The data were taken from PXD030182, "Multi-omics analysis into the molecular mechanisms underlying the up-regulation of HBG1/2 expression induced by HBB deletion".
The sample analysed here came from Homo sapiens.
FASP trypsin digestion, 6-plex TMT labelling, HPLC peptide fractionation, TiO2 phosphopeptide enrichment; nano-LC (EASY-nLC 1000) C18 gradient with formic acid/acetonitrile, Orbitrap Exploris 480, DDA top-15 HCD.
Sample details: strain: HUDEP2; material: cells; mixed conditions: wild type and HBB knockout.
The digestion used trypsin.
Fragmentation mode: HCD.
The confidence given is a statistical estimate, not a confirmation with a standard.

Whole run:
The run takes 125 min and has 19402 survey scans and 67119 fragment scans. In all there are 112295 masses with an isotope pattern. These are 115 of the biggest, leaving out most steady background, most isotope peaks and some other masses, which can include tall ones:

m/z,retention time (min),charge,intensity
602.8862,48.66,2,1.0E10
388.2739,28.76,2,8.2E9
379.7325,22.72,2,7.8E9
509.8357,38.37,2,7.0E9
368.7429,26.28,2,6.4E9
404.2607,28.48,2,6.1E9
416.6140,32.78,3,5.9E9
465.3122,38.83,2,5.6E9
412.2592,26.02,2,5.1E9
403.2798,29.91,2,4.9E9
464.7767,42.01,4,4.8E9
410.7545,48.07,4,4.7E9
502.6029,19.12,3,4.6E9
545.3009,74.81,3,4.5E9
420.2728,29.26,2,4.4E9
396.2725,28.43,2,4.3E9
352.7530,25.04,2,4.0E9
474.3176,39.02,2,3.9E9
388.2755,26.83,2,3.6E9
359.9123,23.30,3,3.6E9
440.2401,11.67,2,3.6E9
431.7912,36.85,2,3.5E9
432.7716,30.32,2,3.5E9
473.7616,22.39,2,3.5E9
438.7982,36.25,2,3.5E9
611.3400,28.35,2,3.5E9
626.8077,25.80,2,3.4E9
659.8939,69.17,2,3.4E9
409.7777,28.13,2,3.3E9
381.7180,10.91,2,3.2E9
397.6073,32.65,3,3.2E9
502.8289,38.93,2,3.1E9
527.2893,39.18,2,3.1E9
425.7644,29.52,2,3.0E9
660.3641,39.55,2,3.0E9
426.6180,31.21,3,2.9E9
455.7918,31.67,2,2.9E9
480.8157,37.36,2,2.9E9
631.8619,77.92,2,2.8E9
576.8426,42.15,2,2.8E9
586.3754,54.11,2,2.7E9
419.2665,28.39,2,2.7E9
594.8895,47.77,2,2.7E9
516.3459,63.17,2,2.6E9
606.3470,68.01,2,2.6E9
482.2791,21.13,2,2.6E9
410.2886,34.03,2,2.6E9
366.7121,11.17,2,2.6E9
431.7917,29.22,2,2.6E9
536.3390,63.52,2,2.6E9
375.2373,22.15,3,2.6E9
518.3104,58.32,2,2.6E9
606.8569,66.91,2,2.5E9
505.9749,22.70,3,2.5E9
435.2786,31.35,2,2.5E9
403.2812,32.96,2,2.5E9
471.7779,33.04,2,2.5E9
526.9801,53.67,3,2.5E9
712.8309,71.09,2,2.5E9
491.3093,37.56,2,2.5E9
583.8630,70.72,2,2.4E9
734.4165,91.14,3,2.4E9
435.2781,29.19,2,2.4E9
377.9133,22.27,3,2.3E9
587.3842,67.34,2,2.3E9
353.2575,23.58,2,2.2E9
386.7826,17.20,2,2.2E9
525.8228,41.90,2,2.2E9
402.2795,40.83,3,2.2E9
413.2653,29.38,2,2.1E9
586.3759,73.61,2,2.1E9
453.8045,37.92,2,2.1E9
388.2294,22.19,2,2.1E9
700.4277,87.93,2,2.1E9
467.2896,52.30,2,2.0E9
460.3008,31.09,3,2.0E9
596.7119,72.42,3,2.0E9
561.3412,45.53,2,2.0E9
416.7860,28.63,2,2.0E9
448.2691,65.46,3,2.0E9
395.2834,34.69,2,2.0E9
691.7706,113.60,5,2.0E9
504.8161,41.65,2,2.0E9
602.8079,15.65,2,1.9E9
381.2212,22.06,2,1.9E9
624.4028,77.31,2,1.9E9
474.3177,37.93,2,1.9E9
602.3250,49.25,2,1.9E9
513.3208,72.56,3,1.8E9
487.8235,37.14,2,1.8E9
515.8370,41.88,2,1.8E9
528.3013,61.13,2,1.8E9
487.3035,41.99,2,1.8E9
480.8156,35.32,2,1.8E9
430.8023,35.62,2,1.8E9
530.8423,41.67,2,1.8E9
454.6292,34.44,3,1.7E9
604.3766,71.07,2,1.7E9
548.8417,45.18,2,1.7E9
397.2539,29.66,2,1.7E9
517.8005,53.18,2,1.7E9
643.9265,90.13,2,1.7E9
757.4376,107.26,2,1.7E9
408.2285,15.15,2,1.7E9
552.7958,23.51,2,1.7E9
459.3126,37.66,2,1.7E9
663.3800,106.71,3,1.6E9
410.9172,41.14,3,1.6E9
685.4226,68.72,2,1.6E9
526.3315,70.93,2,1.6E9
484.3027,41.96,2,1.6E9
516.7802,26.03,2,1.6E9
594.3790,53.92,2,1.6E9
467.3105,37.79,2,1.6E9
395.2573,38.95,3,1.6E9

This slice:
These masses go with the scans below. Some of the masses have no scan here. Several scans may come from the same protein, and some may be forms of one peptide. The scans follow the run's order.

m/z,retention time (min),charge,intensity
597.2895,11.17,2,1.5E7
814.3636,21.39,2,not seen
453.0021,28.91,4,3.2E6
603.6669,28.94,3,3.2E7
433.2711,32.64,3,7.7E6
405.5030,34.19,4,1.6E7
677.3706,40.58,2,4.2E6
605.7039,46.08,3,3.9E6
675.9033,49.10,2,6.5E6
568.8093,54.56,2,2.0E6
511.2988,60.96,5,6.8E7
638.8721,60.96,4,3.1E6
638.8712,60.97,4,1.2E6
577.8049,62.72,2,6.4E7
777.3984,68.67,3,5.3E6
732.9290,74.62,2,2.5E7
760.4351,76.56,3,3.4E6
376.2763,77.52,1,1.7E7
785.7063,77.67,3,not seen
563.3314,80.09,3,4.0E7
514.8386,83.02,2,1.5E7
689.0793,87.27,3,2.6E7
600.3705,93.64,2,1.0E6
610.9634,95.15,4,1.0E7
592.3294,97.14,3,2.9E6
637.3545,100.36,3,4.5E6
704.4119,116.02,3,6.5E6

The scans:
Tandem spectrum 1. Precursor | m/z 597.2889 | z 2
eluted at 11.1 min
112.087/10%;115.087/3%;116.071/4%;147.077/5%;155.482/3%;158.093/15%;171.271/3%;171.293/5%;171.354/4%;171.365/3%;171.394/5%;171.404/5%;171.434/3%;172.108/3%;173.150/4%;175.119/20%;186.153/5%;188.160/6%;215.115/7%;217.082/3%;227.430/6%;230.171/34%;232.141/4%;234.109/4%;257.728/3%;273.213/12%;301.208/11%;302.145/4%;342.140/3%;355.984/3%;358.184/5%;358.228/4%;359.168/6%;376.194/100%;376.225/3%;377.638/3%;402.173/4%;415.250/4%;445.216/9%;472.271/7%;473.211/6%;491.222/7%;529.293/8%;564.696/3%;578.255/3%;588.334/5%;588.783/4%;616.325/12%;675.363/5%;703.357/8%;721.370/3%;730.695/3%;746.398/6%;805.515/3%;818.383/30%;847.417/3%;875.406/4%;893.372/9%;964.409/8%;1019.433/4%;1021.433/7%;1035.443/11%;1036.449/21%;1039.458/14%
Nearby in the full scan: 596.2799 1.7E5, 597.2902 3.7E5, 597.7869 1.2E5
Putative peptide: (+229.16)-AGGGGSSDGSGR, probability 99%
Fragment matches: 112.087 -> imm. R-NH3; 158.093 -> y1-NH3; 175.119 -> y1; 215.115 -> y2-NH3; 230.171 -> whole tag; 232.141 -> y2; 273.213 -> a1; 301.208 -> b1; 302.145 -> y3-NH3; 358.184 -> y4-H2O; 358.228 -> b2; 359.168 -> y4-NH3; 376.194 -> y4; 415.250 -> b3; 472.271 -> b4; 473.211 -> y5-H2O; 491.222 -> y5; 529.293 -> b5; 578.255 -> y6; 588.334 -> a6; 616.325 -> b6; 675.363 -> a7; 703.357 -> b7; 818.383 -> b8; 847.417 -> a9; 875.406 -> b9; 893.372 -> y11

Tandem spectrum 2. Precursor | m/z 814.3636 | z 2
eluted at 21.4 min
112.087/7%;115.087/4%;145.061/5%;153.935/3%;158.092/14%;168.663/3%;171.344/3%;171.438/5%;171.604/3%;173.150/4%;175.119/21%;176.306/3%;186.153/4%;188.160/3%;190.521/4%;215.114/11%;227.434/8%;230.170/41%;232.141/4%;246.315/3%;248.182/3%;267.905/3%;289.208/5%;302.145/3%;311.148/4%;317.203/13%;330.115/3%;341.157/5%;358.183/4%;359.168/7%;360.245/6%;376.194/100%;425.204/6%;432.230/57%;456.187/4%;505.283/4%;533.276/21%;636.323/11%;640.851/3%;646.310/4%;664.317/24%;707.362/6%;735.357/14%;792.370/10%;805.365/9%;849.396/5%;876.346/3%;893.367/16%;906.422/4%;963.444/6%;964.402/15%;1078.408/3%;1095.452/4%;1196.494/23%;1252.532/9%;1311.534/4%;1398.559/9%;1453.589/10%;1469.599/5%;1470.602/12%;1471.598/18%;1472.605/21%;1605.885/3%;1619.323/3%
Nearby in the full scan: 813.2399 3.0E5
Compared with scan 1, the neutral mass is about 434.15 Da heavier. The peaks in common include scan 1's y1, y2, y4 and y11. Shifted by that mass: that scan's b1 to 735.357 (b5 here), b2 to 792.370 (b6 here), b3 to 849.396 (b7 here), b4 to 906.422 (b8 here), b5 to 963.444 (b9 here).
Putative peptide: (+229.16)-SDTMAGGGGSSDGSGR, probability 99%
Fragment matches: 112.087 -> imm. R-NH3; 145.061 -> int(GS); 158.092 -> y1-NH3; 175.119 -> y1; 215.114 -> y2-NH3; 230.170 -> whole tag; 232.141 -> y2; 289.208 -> a1; 302.145 -> y3-NH3; 317.203 -> b1; 358.183 -> y4-H2O; 359.168 -> y4-NH3; 376.194 -> y4; 432.230 -> b2; 505.283 -> a3; 533.276 -> b3; 636.323 -> a4; 646.310 -> b4-H2O; 664.317 -> b4; 707.362 -> a5; 735.357 -> b5; 792.370 -> b6; 805.365 -> precursor-H2O++; 849.396 -> b7; 876.346 -> y11-NH3; 893.367 -> y11; 906.422 -> b8; 963.444 -> b9; 964.402 -> y12; 1078.408 -> y13-NH3; 1095.452 -> y13; 1196.494 -> y14; 1252.532 -> b12; 1311.534 -> y15; 1453.589 -> b15

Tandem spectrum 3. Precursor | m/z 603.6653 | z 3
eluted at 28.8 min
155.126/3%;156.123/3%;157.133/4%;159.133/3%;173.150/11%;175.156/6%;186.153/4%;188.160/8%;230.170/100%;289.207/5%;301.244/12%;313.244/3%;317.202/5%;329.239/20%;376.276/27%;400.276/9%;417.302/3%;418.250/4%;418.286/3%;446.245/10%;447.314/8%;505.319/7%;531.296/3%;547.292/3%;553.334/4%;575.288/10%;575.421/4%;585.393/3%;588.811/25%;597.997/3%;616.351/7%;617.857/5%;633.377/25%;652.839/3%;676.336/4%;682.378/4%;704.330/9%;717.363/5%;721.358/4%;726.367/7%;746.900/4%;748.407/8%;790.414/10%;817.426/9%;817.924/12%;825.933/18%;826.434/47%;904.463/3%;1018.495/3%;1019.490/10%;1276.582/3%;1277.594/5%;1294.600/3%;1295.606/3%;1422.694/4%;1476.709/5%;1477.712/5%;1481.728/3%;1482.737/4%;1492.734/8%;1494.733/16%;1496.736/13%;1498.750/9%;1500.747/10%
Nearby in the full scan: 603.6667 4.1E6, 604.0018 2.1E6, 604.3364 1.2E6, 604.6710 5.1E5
Putative peptide: (+229.16)-SEEEK(+229.16)DQEK(+229.16), probability 99%
Fragment matches: 230.170 -> whole tag; 289.207 -> a1; 317.202 -> b1; 376.276 -> y1; 418.250 -> a2; 446.245 -> b2; 505.319 -> y2; 531.296 -> b5++; 547.292 -> a3; 553.334 -> y5++; 575.288 -> b3; 588.811 -> b6++; 597.997 -> precursor-NH3+++; 616.351 -> y3-NH3; 617.857 -> y6++; 633.377 -> y3; 652.839 -> b7++; 676.336 -> a4; 682.378 -> y7++; 704.330 -> b4; 717.363 -> b8++; 746.900 -> y8++; 748.407 -> y4

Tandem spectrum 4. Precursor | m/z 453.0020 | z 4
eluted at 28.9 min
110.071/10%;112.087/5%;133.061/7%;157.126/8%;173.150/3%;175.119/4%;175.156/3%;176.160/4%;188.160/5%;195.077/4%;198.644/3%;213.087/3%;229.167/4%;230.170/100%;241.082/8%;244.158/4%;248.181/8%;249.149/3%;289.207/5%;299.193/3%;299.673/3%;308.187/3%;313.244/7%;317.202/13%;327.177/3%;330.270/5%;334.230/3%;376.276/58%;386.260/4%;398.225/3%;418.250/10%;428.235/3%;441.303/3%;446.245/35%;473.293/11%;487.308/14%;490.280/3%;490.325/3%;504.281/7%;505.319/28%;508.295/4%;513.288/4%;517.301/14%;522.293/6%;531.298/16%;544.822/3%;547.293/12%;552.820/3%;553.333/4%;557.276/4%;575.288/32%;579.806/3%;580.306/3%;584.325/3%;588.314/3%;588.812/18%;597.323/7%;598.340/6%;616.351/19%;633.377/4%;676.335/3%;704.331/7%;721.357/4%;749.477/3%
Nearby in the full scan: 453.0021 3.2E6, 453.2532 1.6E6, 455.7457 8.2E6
Same neutral mass as scan 3, in a different charge state and at about the same time. Recurring here: that scan's b3, b4, b5++, b6++, y1, y2, y3 and y5++.
Putative peptide: (+229.16)-SEEEK(+229.16)DQEK(+229.16), probability 99%
Fragment matches: 230.170 -> whole tag; 244.158 -> y2-H2O++; 289.207 -> a1; 308.187 -> y3-H2O++; 317.202 -> b1; 376.276 -> y1; 418.250 -> a2; 428.235 -> b2-H2O; 446.245 -> b2; 473.293 -> int(K(+229.16)D); 487.308 -> y2-H2O; 505.319 -> y2; 522.293 -> b5-H2O++; 531.298 -> b5++; 544.822 -> y5-NH3++; 547.293 -> a3; 553.333 -> y5++; 557.276 -> b3-H2O; 575.288 -> b3; 579.806 -> b6-H2O++; 580.306 -> b6-H2O++ isotope; 588.812 -> b6++; 616.351 -> y3-NH3; 633.377 -> y3; 676.335 -> a4; 704.331 -> b4

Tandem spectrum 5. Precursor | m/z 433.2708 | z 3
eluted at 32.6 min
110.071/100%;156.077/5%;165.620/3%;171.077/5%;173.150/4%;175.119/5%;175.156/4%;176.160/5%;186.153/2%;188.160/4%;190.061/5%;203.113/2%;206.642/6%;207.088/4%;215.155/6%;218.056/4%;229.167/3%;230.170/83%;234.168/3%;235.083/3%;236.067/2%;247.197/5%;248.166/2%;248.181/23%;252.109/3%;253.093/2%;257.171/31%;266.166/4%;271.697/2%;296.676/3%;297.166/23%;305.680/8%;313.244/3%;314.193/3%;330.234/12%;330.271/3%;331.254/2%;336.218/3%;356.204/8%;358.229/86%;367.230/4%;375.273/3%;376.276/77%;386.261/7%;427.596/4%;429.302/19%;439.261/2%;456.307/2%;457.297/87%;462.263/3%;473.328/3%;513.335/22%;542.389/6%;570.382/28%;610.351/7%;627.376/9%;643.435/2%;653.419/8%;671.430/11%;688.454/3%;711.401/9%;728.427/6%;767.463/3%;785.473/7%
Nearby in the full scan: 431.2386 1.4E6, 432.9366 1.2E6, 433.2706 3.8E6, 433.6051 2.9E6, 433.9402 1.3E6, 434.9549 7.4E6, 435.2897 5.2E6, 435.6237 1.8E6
Putative peptide: (+229.16)-QVITNHK(+229.16), probability 99%
Fragment matches: 110.071 -> imm. H; 230.170 -> whole tag; 252.109 -> int(NH); 257.171 -> y2++; 305.680 -> y3-NH3++; 314.193 -> y3++; 330.234 -> a1; 356.204 -> y4-NH3++; 358.229 -> b1; 376.276 -> y1; 427.596 -> precursor-NH3+++; 429.302 -> a2; 457.297 -> b2; 513.335 -> y2; 542.389 -> a3; 570.382 -> b3; 610.351 -> y3-NH3; 627.376 -> y3; 643.435 -> a4; 653.419 -> b4-H2O; 671.430 -> b4; 711.401 -> y4-NH3; 728.427 -> y4; 767.463 -> b5-H2O; 785.473 -> b5

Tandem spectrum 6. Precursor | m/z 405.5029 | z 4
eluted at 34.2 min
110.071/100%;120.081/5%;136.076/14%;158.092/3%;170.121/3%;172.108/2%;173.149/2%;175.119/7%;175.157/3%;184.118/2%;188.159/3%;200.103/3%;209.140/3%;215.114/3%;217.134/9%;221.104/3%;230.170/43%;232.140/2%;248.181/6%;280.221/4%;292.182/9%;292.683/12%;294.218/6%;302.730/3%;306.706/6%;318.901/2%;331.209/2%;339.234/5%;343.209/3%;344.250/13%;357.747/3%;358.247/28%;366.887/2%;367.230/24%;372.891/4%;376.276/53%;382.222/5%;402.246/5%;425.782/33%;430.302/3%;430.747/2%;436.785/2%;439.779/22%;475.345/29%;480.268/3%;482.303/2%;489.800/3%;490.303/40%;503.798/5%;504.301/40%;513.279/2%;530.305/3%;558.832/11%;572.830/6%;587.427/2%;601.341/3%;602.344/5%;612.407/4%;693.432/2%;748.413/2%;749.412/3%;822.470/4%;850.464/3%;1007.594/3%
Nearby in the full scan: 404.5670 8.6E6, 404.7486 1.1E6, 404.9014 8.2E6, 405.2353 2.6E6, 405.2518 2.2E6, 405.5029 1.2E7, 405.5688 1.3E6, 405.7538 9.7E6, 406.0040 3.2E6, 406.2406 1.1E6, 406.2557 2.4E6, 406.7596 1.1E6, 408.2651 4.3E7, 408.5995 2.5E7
Putative peptide: (+229.16)-K(+229.16)QYEHVK(+229.16), probability 99%
Fragment matches: 110.071 -> imm. H; 136.076 -> imm. Y; 230.170 -> whole tag; 294.218 -> b1++; 306.706 -> y3++; 358.247 -> b2++; 376.276 -> y1; 382.222 -> b5+++; 439.779 -> b3++; 475.345 -> y2; 504.301 -> b4++; 572.830 -> b5++; 587.427 -> b1; 612.407 -> y3; 1007.594 -> b4

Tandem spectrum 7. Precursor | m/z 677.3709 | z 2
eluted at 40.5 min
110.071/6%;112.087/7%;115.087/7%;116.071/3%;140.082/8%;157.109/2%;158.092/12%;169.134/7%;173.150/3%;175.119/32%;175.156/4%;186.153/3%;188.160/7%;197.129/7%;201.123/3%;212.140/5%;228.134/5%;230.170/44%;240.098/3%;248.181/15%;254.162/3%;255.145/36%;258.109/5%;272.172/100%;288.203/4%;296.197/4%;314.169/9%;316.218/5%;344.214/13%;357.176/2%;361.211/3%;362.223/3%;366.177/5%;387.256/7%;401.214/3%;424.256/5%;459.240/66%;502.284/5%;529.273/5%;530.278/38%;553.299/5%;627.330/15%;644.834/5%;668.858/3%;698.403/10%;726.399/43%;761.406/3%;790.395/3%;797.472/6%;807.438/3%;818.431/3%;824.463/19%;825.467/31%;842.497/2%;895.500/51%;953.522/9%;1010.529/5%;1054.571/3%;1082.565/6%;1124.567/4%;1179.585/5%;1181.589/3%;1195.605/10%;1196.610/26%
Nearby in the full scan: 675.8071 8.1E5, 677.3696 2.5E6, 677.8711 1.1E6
Putative peptide: (+229.16)-NDAPVVQEPR, probability 99%
Fragment matches: 112.087 -> imm. R-NH3; 157.109 -> y1-H2O; 158.092 -> y1-NH3; 169.134 -> int(PV-CO); 175.119 -> y1; 197.129 -> int(PV); 228.134 -> int(VQ); 230.170 -> whole tag; 240.098 -> int(QE-H2O); 254.162 -> y2-H2O; 255.145 -> y2-NH3; 258.109 -> int(QE); 272.172 -> y2; 296.197 -> int(PVV); 316.218 -> a1; 344.214 -> b1; 357.176 -> int(VQE); 401.214 -> y3; 424.256 -> int(PVVQ); 459.240 -> b2; 502.284 -> a3; 529.273 -> y4; 530.278 -> b3; 553.299 -> int(PVVQE); 627.330 -> b4; 668.858 -> precursor-NH3++; 698.403 -> a5; 726.399 -> b5; 797.472 -> a6; 807.438 -> y7-NH3; 824.463 -> y7; 825.467 -> b6; 895.500 -> y8; 953.522 -> b7; 1010.529 -> y9; 1054.571 -> a8; 1082.565 -> b8

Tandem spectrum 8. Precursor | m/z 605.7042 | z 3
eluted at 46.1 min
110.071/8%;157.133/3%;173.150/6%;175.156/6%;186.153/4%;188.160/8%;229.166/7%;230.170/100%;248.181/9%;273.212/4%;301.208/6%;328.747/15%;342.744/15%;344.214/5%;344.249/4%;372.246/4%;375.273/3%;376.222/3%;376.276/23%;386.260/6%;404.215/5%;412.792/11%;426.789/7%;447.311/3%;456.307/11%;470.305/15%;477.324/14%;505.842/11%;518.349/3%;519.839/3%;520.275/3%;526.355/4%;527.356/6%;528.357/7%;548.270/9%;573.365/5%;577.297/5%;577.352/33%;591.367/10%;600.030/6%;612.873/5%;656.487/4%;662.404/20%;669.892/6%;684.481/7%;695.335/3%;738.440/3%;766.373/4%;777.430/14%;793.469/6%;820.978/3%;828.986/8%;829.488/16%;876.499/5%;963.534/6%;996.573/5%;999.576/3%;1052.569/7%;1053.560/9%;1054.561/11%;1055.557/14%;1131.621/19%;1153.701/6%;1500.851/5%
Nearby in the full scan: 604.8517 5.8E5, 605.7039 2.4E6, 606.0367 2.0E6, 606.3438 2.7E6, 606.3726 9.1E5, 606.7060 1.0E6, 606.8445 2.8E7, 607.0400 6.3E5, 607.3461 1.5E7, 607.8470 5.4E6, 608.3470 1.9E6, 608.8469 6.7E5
Putative peptide: (+229.16)-PK(+229.16)PASVDANTK(+229.16), probability 99%
Fragment matches: 230.170 -> whole tag; 342.744 -> b2++; 376.276 -> y1; 426.789 -> b4++; 470.305 -> b5++; 477.324 -> y2; 519.839 -> b6++; 526.355 -> int(K(+229.16)PA); 577.352 -> b7++; 591.367 -> y3; 600.030 -> precursor-NH3+++; 612.873 -> b8++; 656.487 -> a2; 662.404 -> y4; 669.892 -> b9++; 684.481 -> b2; 777.430 -> y5; 876.499 -> y6; 963.534 -> y7; 1131.621 -> y9; 1153.701 -> b7

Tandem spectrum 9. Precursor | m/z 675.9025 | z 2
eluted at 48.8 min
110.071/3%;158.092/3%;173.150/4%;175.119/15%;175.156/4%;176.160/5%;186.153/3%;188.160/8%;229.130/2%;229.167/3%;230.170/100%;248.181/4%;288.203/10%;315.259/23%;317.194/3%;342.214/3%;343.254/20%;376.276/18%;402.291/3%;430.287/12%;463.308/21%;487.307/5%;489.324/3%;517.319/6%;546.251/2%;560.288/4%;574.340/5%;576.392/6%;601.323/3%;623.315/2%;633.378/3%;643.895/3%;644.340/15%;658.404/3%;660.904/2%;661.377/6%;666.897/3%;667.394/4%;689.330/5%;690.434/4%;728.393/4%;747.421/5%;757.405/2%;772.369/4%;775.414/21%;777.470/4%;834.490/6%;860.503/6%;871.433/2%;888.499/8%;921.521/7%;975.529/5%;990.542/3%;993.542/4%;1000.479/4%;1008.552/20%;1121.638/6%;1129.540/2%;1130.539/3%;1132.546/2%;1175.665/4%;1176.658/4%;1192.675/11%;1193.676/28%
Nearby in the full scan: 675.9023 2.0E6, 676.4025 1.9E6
Putative peptide: (+229.16)-ISSGSNISK(+229.16), probability 99%
Fragment matches: 230.170 -> whole tag; 315.259 -> a1; 343.254 -> b1; 376.276 -> y1; 402.291 -> a2; 430.287 -> b2; 463.308 -> y2; 489.324 -> a3; 517.319 -> b3; 574.340 -> b4; 576.392 -> y3; 633.378 -> a5; 661.377 -> b5; 666.897 -> precursor-H2O++; 667.394 -> precursor-NH3++; 690.434 -> y4; 747.421 -> a6; 757.405 -> b6-H2O; 775.414 -> b6; 777.470 -> y5; 834.490 -> y6; 860.503 -> a7; 888.499 -> b7; 921.521 -> y7; 975.529 -> b8; 990.542 -> y8-H2O; 1008.552 -> y8

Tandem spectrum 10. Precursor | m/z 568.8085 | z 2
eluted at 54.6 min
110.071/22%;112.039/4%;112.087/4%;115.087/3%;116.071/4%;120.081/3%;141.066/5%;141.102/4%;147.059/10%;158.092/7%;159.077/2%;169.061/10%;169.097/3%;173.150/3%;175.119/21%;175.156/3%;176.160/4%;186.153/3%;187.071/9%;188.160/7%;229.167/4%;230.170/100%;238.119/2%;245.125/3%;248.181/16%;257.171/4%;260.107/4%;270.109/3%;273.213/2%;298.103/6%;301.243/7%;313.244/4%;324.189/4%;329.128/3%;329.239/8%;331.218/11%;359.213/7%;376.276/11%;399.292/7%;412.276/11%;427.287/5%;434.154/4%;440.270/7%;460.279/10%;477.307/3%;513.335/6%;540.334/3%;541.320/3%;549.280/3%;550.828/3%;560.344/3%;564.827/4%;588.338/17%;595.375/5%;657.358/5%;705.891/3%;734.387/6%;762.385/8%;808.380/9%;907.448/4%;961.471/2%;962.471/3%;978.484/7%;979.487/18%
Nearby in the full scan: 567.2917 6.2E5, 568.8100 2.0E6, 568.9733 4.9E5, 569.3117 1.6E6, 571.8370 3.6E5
Putative peptide: [+229.1629]-VMQC[+71.0371]LSR, probability 90%
Fragment matches: 112.087 -> imm. R-NH3; 158.092 -> y1-NH3; 175.119 -> y1; 230.170 -> whole tag; 245.125 -> y2-NH3; 301.243 -> a1; 329.239 -> b1; 460.279 -> b2; 549.280 -> y4; 560.344 -> a3; 588.338 -> b3; 734.387 -> a4; 762.385 -> b4; 808.380 -> y6

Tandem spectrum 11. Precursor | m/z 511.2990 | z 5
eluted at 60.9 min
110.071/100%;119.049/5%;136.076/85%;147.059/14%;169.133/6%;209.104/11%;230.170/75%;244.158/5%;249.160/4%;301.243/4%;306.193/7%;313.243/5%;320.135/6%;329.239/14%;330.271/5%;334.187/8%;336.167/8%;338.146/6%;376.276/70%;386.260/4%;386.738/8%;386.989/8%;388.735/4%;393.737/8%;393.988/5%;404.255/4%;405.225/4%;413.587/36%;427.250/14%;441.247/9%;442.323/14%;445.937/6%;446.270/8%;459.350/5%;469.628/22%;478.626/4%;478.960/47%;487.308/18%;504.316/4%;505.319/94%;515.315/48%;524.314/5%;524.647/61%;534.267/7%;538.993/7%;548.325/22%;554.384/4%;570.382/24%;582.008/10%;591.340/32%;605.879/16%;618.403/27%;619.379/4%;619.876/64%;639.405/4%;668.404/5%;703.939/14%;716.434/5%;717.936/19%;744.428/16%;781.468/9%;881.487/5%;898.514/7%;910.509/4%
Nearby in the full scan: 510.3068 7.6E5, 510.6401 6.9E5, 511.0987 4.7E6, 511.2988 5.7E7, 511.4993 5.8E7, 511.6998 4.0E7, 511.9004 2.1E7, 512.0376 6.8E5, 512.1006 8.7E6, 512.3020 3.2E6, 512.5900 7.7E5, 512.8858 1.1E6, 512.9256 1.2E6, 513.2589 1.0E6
Putative peptide: [+229.1629]-VLQC[+71.0371]HK[+229.1629]PVHAEYLEK[+229.1629], probability 90%
Fragment matches: 110.071 -> imm. H; 136.076 -> imm. Y; 209.104 -> int(HA); 230.170 -> whole tag; 244.158 -> y2-H2O++; 301.243 -> a1; 320.135 -> int(HAE-H2O); 329.239 -> b1; 334.187 -> int(PVH); 338.146 -> int(HAE); 376.276 -> y1; 405.225 -> int(PVHA); 413.587 -> b6+++; 441.247 -> b5++; 442.323 -> b2; 445.937 -> b7+++; 446.270 -> b7+++ isotope; 478.960 -> b8+++; 487.308 -> y2-H2O; 505.319 -> y2; 524.647 -> b9+++; 534.267 -> int(PVHAE); 548.325 -> b10+++; 554.384 -> int(K[+229.1629]PV); 570.382 -> b3; 591.340 -> b11+++; 618.403 -> y3; 619.876 -> b6++; 668.404 -> b7++; 716.434 -> a4; 717.936 -> b8++; 744.428 -> b4; 781.468 -> y4; 881.487 -> b5; 910.509 -> y5

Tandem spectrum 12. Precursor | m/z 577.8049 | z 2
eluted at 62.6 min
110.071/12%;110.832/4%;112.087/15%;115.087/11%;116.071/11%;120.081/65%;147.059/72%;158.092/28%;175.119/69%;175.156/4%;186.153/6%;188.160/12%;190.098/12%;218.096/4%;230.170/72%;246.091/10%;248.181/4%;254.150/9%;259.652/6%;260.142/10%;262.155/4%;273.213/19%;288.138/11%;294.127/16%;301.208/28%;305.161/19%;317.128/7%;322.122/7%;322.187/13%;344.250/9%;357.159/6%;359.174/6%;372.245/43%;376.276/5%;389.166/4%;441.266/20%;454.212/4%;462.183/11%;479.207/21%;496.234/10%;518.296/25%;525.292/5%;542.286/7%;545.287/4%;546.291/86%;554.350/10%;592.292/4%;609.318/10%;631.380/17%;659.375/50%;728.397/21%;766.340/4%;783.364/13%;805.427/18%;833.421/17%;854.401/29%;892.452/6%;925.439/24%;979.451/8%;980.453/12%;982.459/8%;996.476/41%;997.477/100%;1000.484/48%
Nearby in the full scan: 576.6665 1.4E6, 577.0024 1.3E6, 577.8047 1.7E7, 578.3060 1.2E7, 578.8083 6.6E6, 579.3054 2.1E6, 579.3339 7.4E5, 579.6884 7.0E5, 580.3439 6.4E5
Putative peptide: [+229.1629]-AAC[+71.0371]LC[+71.0371]FR, probability 90%
Fragment matches: 112.087 -> imm. R-NH3; 120.081 -> imm. F; 158.092 -> y1-NH3; 175.119 -> y1; 218.096 -> int(AC[+71.0371]-CO); 230.170 -> whole tag; 246.091 -> int(AC[+71.0371]); 260.142 -> int(C[+71.0371]L-CO); 273.213 -> a1; 288.138 -> int(C[+71.0371]L); 294.127 -> int(C[+71.0371]F-CO); 301.208 -> b1; 305.161 -> y4++; 322.122 -> int(C[+71.0371]F); 322.187 -> y2; 344.250 -> a2; 359.174 -> int(AC[+71.0371]L); 372.245 -> b2; 462.183 -> int(C[+71.0371]LC[+71.0371]); 479.207 -> y3-NH3; 496.234 -> y3; 518.296 -> a3; 546.291 -> b3; 592.292 -> y4-NH3; 609.318 -> y4; 631.380 -> a4; 659.375 -> b4; 766.340 -> y5-NH3; 783.364 -> y5; 805.427 -> a5; 833.421 -> b5; 854.401 -> y6

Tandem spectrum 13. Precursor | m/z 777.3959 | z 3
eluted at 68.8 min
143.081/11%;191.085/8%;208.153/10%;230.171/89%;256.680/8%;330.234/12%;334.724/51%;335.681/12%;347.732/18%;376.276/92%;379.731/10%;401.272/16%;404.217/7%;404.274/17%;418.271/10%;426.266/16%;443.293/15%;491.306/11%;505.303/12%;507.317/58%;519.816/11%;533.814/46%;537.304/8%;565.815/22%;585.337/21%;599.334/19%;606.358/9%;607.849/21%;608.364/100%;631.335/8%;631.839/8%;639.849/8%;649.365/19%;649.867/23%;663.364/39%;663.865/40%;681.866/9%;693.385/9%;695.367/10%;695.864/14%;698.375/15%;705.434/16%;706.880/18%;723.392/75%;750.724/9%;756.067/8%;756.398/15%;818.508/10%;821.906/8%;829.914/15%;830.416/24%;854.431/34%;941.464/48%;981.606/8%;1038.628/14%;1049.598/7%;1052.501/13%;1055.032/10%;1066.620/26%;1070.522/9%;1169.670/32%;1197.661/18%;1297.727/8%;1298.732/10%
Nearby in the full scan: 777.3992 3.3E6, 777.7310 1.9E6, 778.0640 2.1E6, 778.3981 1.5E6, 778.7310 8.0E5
Putative peptide: (+229.16)-GRPM(+15.99)VISSGMQSMDTMK(+229.16), probability 99%
Fragment matches: 230.171 -> whole tag; 335.681 -> b4-NH3++; 376.276 -> y1; 426.266 -> b2-NH3; 443.293 -> b2; 507.317 -> y2; 537.304 -> b8++; 565.815 -> b9++; 608.364 -> y3; 631.335 -> b10++; 631.839 -> b10++ isotope; 695.367 -> b11++; 695.864 -> b11++ isotope; 723.392 -> y4; 756.067 -> precursor-CH4SO+++; 756.398 -> precursor-CH4SO+++ isotope; 854.431 -> y5; 941.464 -> y6; 1052.501 -> y7-NH3; 1066.620 -> b9-CH4SO; 1197.661 -> b10-CH4SO

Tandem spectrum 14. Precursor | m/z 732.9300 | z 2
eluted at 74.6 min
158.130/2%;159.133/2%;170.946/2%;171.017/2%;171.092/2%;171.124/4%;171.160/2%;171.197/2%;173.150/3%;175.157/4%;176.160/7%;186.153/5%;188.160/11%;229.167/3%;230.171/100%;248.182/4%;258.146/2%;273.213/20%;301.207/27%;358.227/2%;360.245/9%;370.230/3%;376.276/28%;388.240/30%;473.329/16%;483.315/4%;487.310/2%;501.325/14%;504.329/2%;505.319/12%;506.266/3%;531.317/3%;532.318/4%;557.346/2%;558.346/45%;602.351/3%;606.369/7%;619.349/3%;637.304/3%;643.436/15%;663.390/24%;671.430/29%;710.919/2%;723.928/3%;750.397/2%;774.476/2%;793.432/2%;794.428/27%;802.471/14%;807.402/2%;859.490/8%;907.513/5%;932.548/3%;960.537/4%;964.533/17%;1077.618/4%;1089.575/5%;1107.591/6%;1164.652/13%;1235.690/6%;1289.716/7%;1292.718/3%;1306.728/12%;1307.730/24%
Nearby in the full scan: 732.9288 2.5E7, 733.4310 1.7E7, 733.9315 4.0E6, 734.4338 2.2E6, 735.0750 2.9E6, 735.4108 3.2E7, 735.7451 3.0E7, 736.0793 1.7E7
Putative peptide: (+229.16)-ASLGIMGTEK(+229.16), probability 99%
Fragment matches: 230.171 -> whole tag; 258.146 -> int(SLG); 273.213 -> a1; 301.207 -> b1; 360.245 -> a2; 370.230 -> b2-H2O; 376.276 -> y1; 388.240 -> b2; 473.329 -> a3; 483.315 -> b3-H2O; 487.310 -> y2-H2O; 501.325 -> b3; 505.319 -> y2; 558.346 -> b4; 606.369 -> y3; 643.436 -> a5; 663.390 -> y4; 671.430 -> b5; 723.928 -> precursor-H2O++; 774.476 -> a6; 794.428 -> y5; 802.471 -> b6; 859.490 -> b7; 907.513 -> y6; 932.548 -> a8; 960.537 -> b8; 964.533 -> y7; 1077.618 -> y8; 1089.575 -> b9; 1164.652 -> y9

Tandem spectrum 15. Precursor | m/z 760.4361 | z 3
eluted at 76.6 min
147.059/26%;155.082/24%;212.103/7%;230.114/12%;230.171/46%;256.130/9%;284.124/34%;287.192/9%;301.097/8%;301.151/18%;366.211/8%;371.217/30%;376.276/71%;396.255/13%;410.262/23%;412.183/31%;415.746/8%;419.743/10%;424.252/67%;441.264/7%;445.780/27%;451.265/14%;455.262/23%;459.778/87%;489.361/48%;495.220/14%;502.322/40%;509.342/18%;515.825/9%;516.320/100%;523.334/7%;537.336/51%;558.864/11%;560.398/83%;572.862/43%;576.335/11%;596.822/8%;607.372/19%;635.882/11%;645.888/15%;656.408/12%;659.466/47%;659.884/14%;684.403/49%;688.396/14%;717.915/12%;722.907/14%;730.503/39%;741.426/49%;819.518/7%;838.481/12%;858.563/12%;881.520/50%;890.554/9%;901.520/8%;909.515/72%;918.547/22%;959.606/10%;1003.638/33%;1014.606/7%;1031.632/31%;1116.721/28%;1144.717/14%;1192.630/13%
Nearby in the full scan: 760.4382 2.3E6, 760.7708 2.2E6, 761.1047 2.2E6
Putative peptide: (+229.16)-GHLFGPAPGEQTQAVAIK(+229.16), probability 99%
Fragment matches: 155.082 -> int(GP); 212.103 -> int(QT-H2O); 230.114 -> int(QT); 230.171 -> whole tag; 284.124 -> int(PGE); 287.192 -> b1; 301.151 -> int(TQA); 371.217 -> b5++; 376.276 -> y1; 396.255 -> a2; 412.183 -> int(PGEQ); 419.743 -> b6++; 424.252 -> b2; 455.262 -> b7++; 489.361 -> y2; 509.342 -> a3; 537.336 -> b3; 560.398 -> y3; 596.822 -> b10++; 656.408 -> a4; 659.466 -> y4; 684.403 -> b4; 730.503 -> y5; 741.426 -> b5; 838.481 -> b6; 858.563 -> y6; 881.520 -> a7; 909.515 -> b7; 959.606 -> y7; 1192.630 -> b10

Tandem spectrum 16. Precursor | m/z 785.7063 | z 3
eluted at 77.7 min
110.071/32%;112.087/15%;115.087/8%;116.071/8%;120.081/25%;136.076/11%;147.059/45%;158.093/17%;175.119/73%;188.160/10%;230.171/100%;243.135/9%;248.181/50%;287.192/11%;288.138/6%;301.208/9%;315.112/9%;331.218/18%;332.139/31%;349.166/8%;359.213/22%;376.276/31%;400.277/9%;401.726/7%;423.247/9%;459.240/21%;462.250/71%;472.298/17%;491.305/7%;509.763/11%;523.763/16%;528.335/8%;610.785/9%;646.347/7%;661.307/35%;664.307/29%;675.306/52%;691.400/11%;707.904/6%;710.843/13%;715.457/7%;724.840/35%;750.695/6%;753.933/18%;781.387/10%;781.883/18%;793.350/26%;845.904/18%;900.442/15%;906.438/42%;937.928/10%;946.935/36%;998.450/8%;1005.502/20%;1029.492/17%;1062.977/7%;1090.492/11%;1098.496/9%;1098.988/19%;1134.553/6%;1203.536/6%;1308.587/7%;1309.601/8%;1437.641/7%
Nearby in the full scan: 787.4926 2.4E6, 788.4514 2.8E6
Putative peptide: [+229.1629]-ELC[+71.0371]RDEC[+71.0371]EVLESDLC[+71.0371]R isolated at M+1, probability 90%
Fragment matches: 112.087 -> imm. R-NH3; 158.093 -> y1-NH3; 175.119 -> y1; 230.171 -> whole tag; 243.135 -> int(LE); 288.138 -> int(LC[+71.0371]); 331.218 -> a1; 332.139 -> y2-NH3; 349.166 -> y2; 359.213 -> b1; 401.726 -> b4++; 459.240 -> b5++; 462.250 -> y3; 472.298 -> b2; 523.763 -> b6++; 610.785 -> b7++; 646.347 -> b3; 664.307 -> y5; 675.306 -> b8++; 724.840 -> b9++; 781.387 -> b10++; 781.883 -> b10++ isotope; 793.350 -> y6; 845.904 -> b11++; 900.442 -> b5-NH3; 906.438 -> y7; 937.928 -> b13-H2O++; 946.935 -> b13++; 998.450 -> y15++; 1005.502 -> y8; 1029.492 -> b6-NH3; 1090.492 -> b15++; 1134.553 -> y9; 1203.536 -> b7-NH3; 1308.587 -> y10; 1309.601 -> y10 isotope; 1437.641 -> y11

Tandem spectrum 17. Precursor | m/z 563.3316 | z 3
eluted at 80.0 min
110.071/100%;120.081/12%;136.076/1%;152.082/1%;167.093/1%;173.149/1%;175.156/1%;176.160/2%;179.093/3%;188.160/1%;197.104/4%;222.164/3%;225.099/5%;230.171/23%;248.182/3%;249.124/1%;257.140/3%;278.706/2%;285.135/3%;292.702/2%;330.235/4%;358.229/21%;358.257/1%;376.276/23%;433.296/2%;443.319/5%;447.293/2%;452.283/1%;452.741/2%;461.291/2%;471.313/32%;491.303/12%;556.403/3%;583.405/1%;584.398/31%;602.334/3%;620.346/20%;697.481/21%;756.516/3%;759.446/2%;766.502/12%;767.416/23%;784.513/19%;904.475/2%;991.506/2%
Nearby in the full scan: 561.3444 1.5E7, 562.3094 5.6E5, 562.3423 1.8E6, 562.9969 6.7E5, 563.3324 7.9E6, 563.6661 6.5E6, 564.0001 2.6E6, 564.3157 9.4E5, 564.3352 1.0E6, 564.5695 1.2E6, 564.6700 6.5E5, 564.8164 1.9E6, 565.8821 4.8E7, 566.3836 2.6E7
Putative peptide: (+229.16)-QIILSHFEDK(+229.16), probability 99%
Fragment matches: 110.071 -> imm. H; 120.081 -> imm. F; 197.104 -> int(SH-CO); 225.099 -> int(SH); 230.171 -> whole tag; 257.140 -> int(HF-CO); 285.135 -> int(HF); 330.235 -> a1; 358.229 -> b1; 376.276 -> y1; 443.319 -> a2; 452.283 -> b6-H2O++; 452.741 -> y5++; 461.291 -> b6++; 471.313 -> b2; 491.303 -> y2; 556.403 -> a3; 584.398 -> b3; 602.334 -> y3-H2O; 620.346 -> y3; 697.481 -> b4; 756.516 -> a5; 766.502 -> b5-H2O; 767.416 -> y4; 784.513 -> b5; 904.475 -> y5; 991.506 -> y6

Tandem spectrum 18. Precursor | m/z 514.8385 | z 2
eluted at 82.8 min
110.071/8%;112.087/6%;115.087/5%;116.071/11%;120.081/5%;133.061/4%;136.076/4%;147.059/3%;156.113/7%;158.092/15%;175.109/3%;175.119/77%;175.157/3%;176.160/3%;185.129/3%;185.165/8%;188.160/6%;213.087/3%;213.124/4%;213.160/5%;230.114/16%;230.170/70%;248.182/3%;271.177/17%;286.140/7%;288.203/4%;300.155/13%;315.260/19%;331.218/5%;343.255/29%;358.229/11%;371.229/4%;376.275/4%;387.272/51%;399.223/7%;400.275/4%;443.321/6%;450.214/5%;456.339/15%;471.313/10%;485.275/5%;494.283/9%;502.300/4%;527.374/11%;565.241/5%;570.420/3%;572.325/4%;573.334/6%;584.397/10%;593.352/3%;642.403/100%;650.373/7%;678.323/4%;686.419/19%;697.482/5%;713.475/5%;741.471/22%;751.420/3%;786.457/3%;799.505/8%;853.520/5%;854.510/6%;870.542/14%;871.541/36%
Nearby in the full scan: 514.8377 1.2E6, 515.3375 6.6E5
Putative peptide: (+229.16)-IIADVIR, probability 99%
Fragment matches: 112.087 -> imm. R-NH3; 158.092 -> y1-NH3; 175.119 -> y1; 185.129 -> int(IA); 185.165 -> int(VI-CO); 213.160 -> int(VI); 230.170 -> whole tag; 271.177 -> y2-NH3; 286.140 -> int(ADV); 288.203 -> y2; 300.155 -> int(IAD); 315.260 -> a1; 343.255 -> b1; 387.272 -> y3; 399.223 -> int(IADV); 456.339 -> b2; 485.275 -> y4-NH3; 502.300 -> y4; 527.374 -> b3; 573.334 -> y5; 642.403 -> b4; 686.419 -> y6; 713.475 -> a5; 741.471 -> b5

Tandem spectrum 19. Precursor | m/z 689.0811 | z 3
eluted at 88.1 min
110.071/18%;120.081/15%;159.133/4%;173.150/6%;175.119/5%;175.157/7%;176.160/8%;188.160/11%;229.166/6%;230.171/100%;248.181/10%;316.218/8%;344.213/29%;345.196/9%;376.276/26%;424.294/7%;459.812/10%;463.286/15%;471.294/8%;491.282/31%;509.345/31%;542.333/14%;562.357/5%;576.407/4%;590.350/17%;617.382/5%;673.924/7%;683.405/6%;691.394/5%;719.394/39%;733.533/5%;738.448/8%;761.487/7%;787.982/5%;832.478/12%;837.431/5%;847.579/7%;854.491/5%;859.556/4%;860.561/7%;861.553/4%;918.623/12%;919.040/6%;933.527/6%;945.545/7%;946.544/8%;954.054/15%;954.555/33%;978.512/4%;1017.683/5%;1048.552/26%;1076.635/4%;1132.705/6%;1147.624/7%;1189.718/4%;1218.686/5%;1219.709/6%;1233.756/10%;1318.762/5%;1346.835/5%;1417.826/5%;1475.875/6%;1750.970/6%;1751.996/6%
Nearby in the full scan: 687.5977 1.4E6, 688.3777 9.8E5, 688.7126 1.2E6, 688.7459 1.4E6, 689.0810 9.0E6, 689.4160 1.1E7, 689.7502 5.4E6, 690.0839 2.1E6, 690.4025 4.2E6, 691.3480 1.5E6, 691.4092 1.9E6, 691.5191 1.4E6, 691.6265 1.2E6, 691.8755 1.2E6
Putative peptide: (+229.16)-NFVELTDVANK(+229.16)K(+229.16), probability 99%
Fragment matches: 120.081 -> imm. F; 230.171 -> whole tag; 316.218 -> a1; 344.213 -> b1; 376.276 -> y1; 424.294 -> y3++; 459.812 -> y4++; 463.286 -> a2; 491.282 -> b2; 509.345 -> y5++; 562.357 -> a3; 590.350 -> b3; 617.382 -> y7++; 673.924 -> y8++; 683.405 -> precursor-NH3+++; 691.394 -> a4; 719.394 -> b4; 733.533 -> y2; 738.448 -> y9++; 787.982 -> y10++; 832.478 -> b5; 847.579 -> y3; 918.623 -> y4; 933.527 -> b6; 1017.683 -> y5; 1048.552 -> b7; 1132.705 -> y6; 1147.624 -> b8; 1233.756 -> y7; 1346.835 -> y8; 1475.875 -> y9

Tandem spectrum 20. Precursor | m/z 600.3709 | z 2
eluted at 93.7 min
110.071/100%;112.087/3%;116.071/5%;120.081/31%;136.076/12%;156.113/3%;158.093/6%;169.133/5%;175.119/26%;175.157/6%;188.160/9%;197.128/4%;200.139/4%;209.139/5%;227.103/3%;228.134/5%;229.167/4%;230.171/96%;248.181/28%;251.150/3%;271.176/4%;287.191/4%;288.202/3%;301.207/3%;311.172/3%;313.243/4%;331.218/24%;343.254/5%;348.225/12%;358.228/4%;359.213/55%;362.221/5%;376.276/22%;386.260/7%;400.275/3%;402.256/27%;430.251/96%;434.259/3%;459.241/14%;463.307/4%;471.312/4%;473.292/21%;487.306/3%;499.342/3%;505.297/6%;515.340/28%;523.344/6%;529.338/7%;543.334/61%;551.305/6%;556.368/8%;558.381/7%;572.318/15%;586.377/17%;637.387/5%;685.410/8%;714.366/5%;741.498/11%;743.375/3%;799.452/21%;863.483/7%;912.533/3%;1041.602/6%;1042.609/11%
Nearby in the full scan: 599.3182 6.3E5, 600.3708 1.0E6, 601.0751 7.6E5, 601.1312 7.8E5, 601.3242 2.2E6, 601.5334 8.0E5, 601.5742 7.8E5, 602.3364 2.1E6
Putative peptide: (+229.16)-NDLLNIIR, probability 90%
Fragment matches: 112.087 -> imm. R-NH3; 158.093 -> y1-NH3; 175.119 -> y1; 230.171 -> whole tag; 271.176 -> y2-NH3; 288.202 -> y2; 459.241 -> b2; 572.318 -> b3; 685.410 -> b4; 741.498 -> y6; 799.452 -> b5; 912.533 -> b6

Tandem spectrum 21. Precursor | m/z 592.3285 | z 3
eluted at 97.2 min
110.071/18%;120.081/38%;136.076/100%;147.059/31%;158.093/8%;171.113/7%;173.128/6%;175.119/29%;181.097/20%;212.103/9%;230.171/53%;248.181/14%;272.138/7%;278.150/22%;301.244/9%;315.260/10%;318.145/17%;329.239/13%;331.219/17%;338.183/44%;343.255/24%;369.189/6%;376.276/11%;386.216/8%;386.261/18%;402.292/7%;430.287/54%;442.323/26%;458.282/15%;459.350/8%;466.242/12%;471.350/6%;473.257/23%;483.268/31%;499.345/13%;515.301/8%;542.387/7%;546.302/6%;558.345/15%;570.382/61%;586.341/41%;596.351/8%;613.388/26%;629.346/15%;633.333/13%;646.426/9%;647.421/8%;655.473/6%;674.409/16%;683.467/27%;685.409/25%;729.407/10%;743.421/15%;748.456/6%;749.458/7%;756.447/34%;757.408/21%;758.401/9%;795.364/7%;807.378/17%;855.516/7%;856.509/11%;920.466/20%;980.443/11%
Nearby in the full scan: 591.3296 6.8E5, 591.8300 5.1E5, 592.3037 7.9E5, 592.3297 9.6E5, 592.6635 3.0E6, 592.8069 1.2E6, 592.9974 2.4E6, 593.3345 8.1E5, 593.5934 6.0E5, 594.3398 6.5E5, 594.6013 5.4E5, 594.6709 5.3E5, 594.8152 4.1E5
Putative peptide: [+229.1629]-ENLVAVLC[+71.0371]SNGSIR, probability 90%
Fragment matches: 158.093 -> y1-NH3; 175.119 -> y1; 230.171 -> whole tag; 331.219 -> a1; 473.257 -> b2; 546.302 -> y5; 558.345 -> a3; 586.341 -> b3; 633.333 -> y6; 685.409 -> b4; 756.447 -> b5; 807.378 -> y7; 855.516 -> b6; 920.466 -> y8

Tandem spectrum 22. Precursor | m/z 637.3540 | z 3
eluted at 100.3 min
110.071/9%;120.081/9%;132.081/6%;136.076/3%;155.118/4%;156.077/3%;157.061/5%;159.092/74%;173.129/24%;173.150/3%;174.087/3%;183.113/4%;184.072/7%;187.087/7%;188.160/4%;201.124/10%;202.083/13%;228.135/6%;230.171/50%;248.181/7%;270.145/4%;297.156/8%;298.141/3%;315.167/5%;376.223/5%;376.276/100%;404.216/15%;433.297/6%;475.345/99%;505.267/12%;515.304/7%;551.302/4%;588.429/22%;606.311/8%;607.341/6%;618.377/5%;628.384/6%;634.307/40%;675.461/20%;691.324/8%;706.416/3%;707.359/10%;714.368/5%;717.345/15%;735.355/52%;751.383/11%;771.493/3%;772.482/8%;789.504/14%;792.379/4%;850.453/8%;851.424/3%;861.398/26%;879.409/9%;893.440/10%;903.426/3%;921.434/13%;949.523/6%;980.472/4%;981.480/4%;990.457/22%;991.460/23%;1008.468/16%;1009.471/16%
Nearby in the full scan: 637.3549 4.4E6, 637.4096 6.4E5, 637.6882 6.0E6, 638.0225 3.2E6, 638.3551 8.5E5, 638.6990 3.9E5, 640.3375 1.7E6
Putative peptide: [+229.1629]-C[+71.0371]TETWSLNSLVK[+229.1629], probability 90%
Fragment matches: 159.092 -> imm. W; 173.129 -> int(SL-CO); 174.087 -> int(NS-CO); 183.113 -> int(SL-H2O); 184.072 -> int(NS-H2O); 201.124 -> int(SL); 202.083 -> int(NS); 228.135 -> int(LN); 230.171 -> whole tag; 297.156 -> int(SLN-H2O); 315.167 -> int(SLN); 376.223 -> a1; 376.276 -> y1; 404.216 -> b1; 475.345 -> y2; 505.267 -> b2; 588.429 -> y3; 606.311 -> a3; 634.307 -> b3; 675.461 -> y4; 707.359 -> a4; 717.345 -> b4-H2O; 735.355 -> b4; 771.493 -> y5-H2O; 772.482 -> y5-NH3; 789.504 -> y5; 893.440 -> a5; 903.426 -> b5-H2O; 921.434 -> b5; 980.472 -> a6; 981.480 -> a6 isotope; 990.457 -> b6-H2O; 991.460 -> b6-H2O isotope; 1008.468 -> b6; 1009.471 -> b6 isotope

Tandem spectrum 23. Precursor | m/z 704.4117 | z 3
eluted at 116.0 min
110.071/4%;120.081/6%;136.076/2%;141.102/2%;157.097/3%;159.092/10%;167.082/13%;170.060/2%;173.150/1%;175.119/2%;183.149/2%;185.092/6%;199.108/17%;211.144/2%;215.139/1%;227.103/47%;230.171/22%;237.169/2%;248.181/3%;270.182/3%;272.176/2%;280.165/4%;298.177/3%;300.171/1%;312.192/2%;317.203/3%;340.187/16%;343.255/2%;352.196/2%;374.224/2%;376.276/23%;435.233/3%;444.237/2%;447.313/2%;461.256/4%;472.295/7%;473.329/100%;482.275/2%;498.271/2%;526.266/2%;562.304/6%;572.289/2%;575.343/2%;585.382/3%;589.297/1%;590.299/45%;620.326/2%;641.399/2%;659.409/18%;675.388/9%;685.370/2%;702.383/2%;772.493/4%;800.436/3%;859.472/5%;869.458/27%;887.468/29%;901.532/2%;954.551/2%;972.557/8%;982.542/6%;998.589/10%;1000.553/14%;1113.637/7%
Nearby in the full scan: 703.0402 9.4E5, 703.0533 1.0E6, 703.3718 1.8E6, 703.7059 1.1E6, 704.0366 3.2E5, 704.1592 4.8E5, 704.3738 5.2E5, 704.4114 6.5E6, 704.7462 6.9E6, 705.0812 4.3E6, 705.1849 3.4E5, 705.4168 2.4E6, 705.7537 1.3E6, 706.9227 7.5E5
Putative peptide: (+229.16)-SGSELPSILPEIWPK(+229.16), probability 99%
Fragment matches: 157.097 -> int(PS-CO); 159.092 -> imm. W; 167.082 -> int(PS-H2O); 183.149 -> int(LP-CO); 185.092 -> int(PS); 199.108 -> int(PE-CO); 211.144 -> int(LP); 227.103 -> int(PE); 230.171 -> whole tag; 237.169 -> y2++; 272.176 -> int(IW-CO); 280.165 -> int(LPS-H2O); 298.177 -> int(LPS); 300.171 -> int(IW); 317.203 -> b1; 340.187 -> int(ELP); 374.224 -> b2; 376.276 -> y1; 461.256 -> b3; 473.329 -> y2; 526.266 -> int(PEIW); 562.304 -> a4; 572.289 -> b4-H2O; 590.299 -> b4; 641.399 -> y3-H2O; 659.409 -> y3; 685.370 -> b5-H2O; 772.493 -> y4; 800.436 -> b6; 859.472 -> a7; 869.458 -> b7-H2O; 887.468 -> b7; 901.532 -> y5; 972.557 -> a8; 982.542 -> b8-H2O; 998.589 -> y6; 1000.553 -> b8; 1113.637 -> b9

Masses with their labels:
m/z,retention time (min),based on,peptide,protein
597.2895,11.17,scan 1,(+229.16)-AGGGGSSDGSGR,TERF2
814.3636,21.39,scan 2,(+229.16)-SDTMAGGGGSSDGSGR,TERF2
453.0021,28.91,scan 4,(+229.16)-SEEEK(+229.16)DQEK(+229.16),SLK
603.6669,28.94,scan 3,(+229.16)-SEEEK(+229.16)DQEK(+229.16),SLK
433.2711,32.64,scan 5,(+229.16)-QVITNHK(+229.16),MED25
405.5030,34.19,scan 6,(+229.16)-K(+229.16)QYEHVK(+229.16),SLK
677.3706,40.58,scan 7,(+229.16)-NDAPVVQEPR,ROR2 (or a close relative)
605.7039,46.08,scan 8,(+229.16)-PK(+229.16)PASVDANTK(+229.16),MED25
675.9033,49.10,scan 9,(+229.16)-ISSGSNISK(+229.16),WRN
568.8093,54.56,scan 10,[+229.1629]-VMQC[+71.0371]LSR,TERF2
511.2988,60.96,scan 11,[+229.1629]-VLQC[+71.0371]HK[+229.1629]PVHAEYLEK[+229.1629],NUDT4 (or a close relative)
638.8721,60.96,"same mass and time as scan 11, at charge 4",[+229.1629]-VLQC[+71.0371]HK[+229.1629]PVHAEYLEK[+229.1629],NUDT4 (or a close relative)
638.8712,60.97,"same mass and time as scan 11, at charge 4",[+229.1629]-VLQC[+71.0371]HK[+229.1629]PVHAEYLEK[+229.1629],NUDT4 (or a close relative)
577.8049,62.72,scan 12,[+229.1629]-AAC[+71.0371]LC[+71.0371]FR,NUDT4 (or a close relative)
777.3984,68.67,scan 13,(+229.16)-GRPM(+15.99)VISSGMQSMDTMK(+229.16),NANS
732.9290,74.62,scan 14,(+229.16)-ASLGIMGTEK(+229.16),WRN
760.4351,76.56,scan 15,(+229.16)-GHLFGPAPGEQTQAVAIK(+229.16),ROR2
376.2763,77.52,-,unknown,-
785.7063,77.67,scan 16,[+229.1629]-ELC[+71.0371]RDEC[+71.0371]EVLESDLC[+71.0371]R isolated at M+1,ROR2
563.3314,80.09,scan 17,(+229.16)-QIILSHFEDK(+229.16),WRN
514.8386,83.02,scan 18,(+229.16)-IIADVIR,WRN
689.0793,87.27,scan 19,(+229.16)-NFVELTDVANK(+229.16)K(+229.16),WRN
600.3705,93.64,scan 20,(+229.16)-NDLLNIIR,TERF2
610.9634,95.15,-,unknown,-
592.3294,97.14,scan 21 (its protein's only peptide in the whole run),[+229.1629]-ENLVAVLC[+71.0371]SNGSIR,WDR89 (rests on one peptide)
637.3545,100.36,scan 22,[+229.1629]-C[+71.0371]TETWSLNSLVK[+229.1629],WRN
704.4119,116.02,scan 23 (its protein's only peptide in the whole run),(+229.16)-SGSELPSILPEIWPK(+229.16),CDCA5 (rests on one peptide)

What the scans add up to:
- Scans 1, 2, 10 and 20: 4 peptides of Telomeric repeat-binding factor 2 (TERF2, Q15554). These scans cover residues 40-55, 145-151 and 235-242 of its 542 residues.
- Scans 3, 4 and 6: 2 peptides of STE20-like serine/threonine-protein kinase (SLK, Q9H2G2). These scans cover residues 19-25 and 469-477 of its 1235 residues.
- Scans 5 and 8: 2 peptides of Mediator of RNA polymerase II transcription subunit 25 (MED25, Q71SY5). These scans cover residues 412-422 and 539-545 of its 747 residues.
- Scans 7, 15 and 16: 3 peptides of Tyrosine-protein kinase transmembrane receptor ROR2 (ROR2, Q01974). These scans cover residues 98-107, 250-265 and 490-507 of its 943 residues. 1 of the peptides could also come from a close relative.
- Scans 9, 14, 17, 18, 19 and 22: 6 peptides of Bifunctional 3'-5' exonuclease/ATP-dependent helicase WRN (WRN, Q14191). These scans cover residues 157-168, 171-182, 911-920, 925-934, 1118-1126 and 1315-1321 of its 1432 residues.
- Scans 11 and 12: 2 peptides of Diphosphoinositol polyphosphate phosphohydrolase 2 (NUDT4, Q9NZJ9). These scans cover residues 21-27 and 128-142 of its 180 residues. Each could also come from a close relative.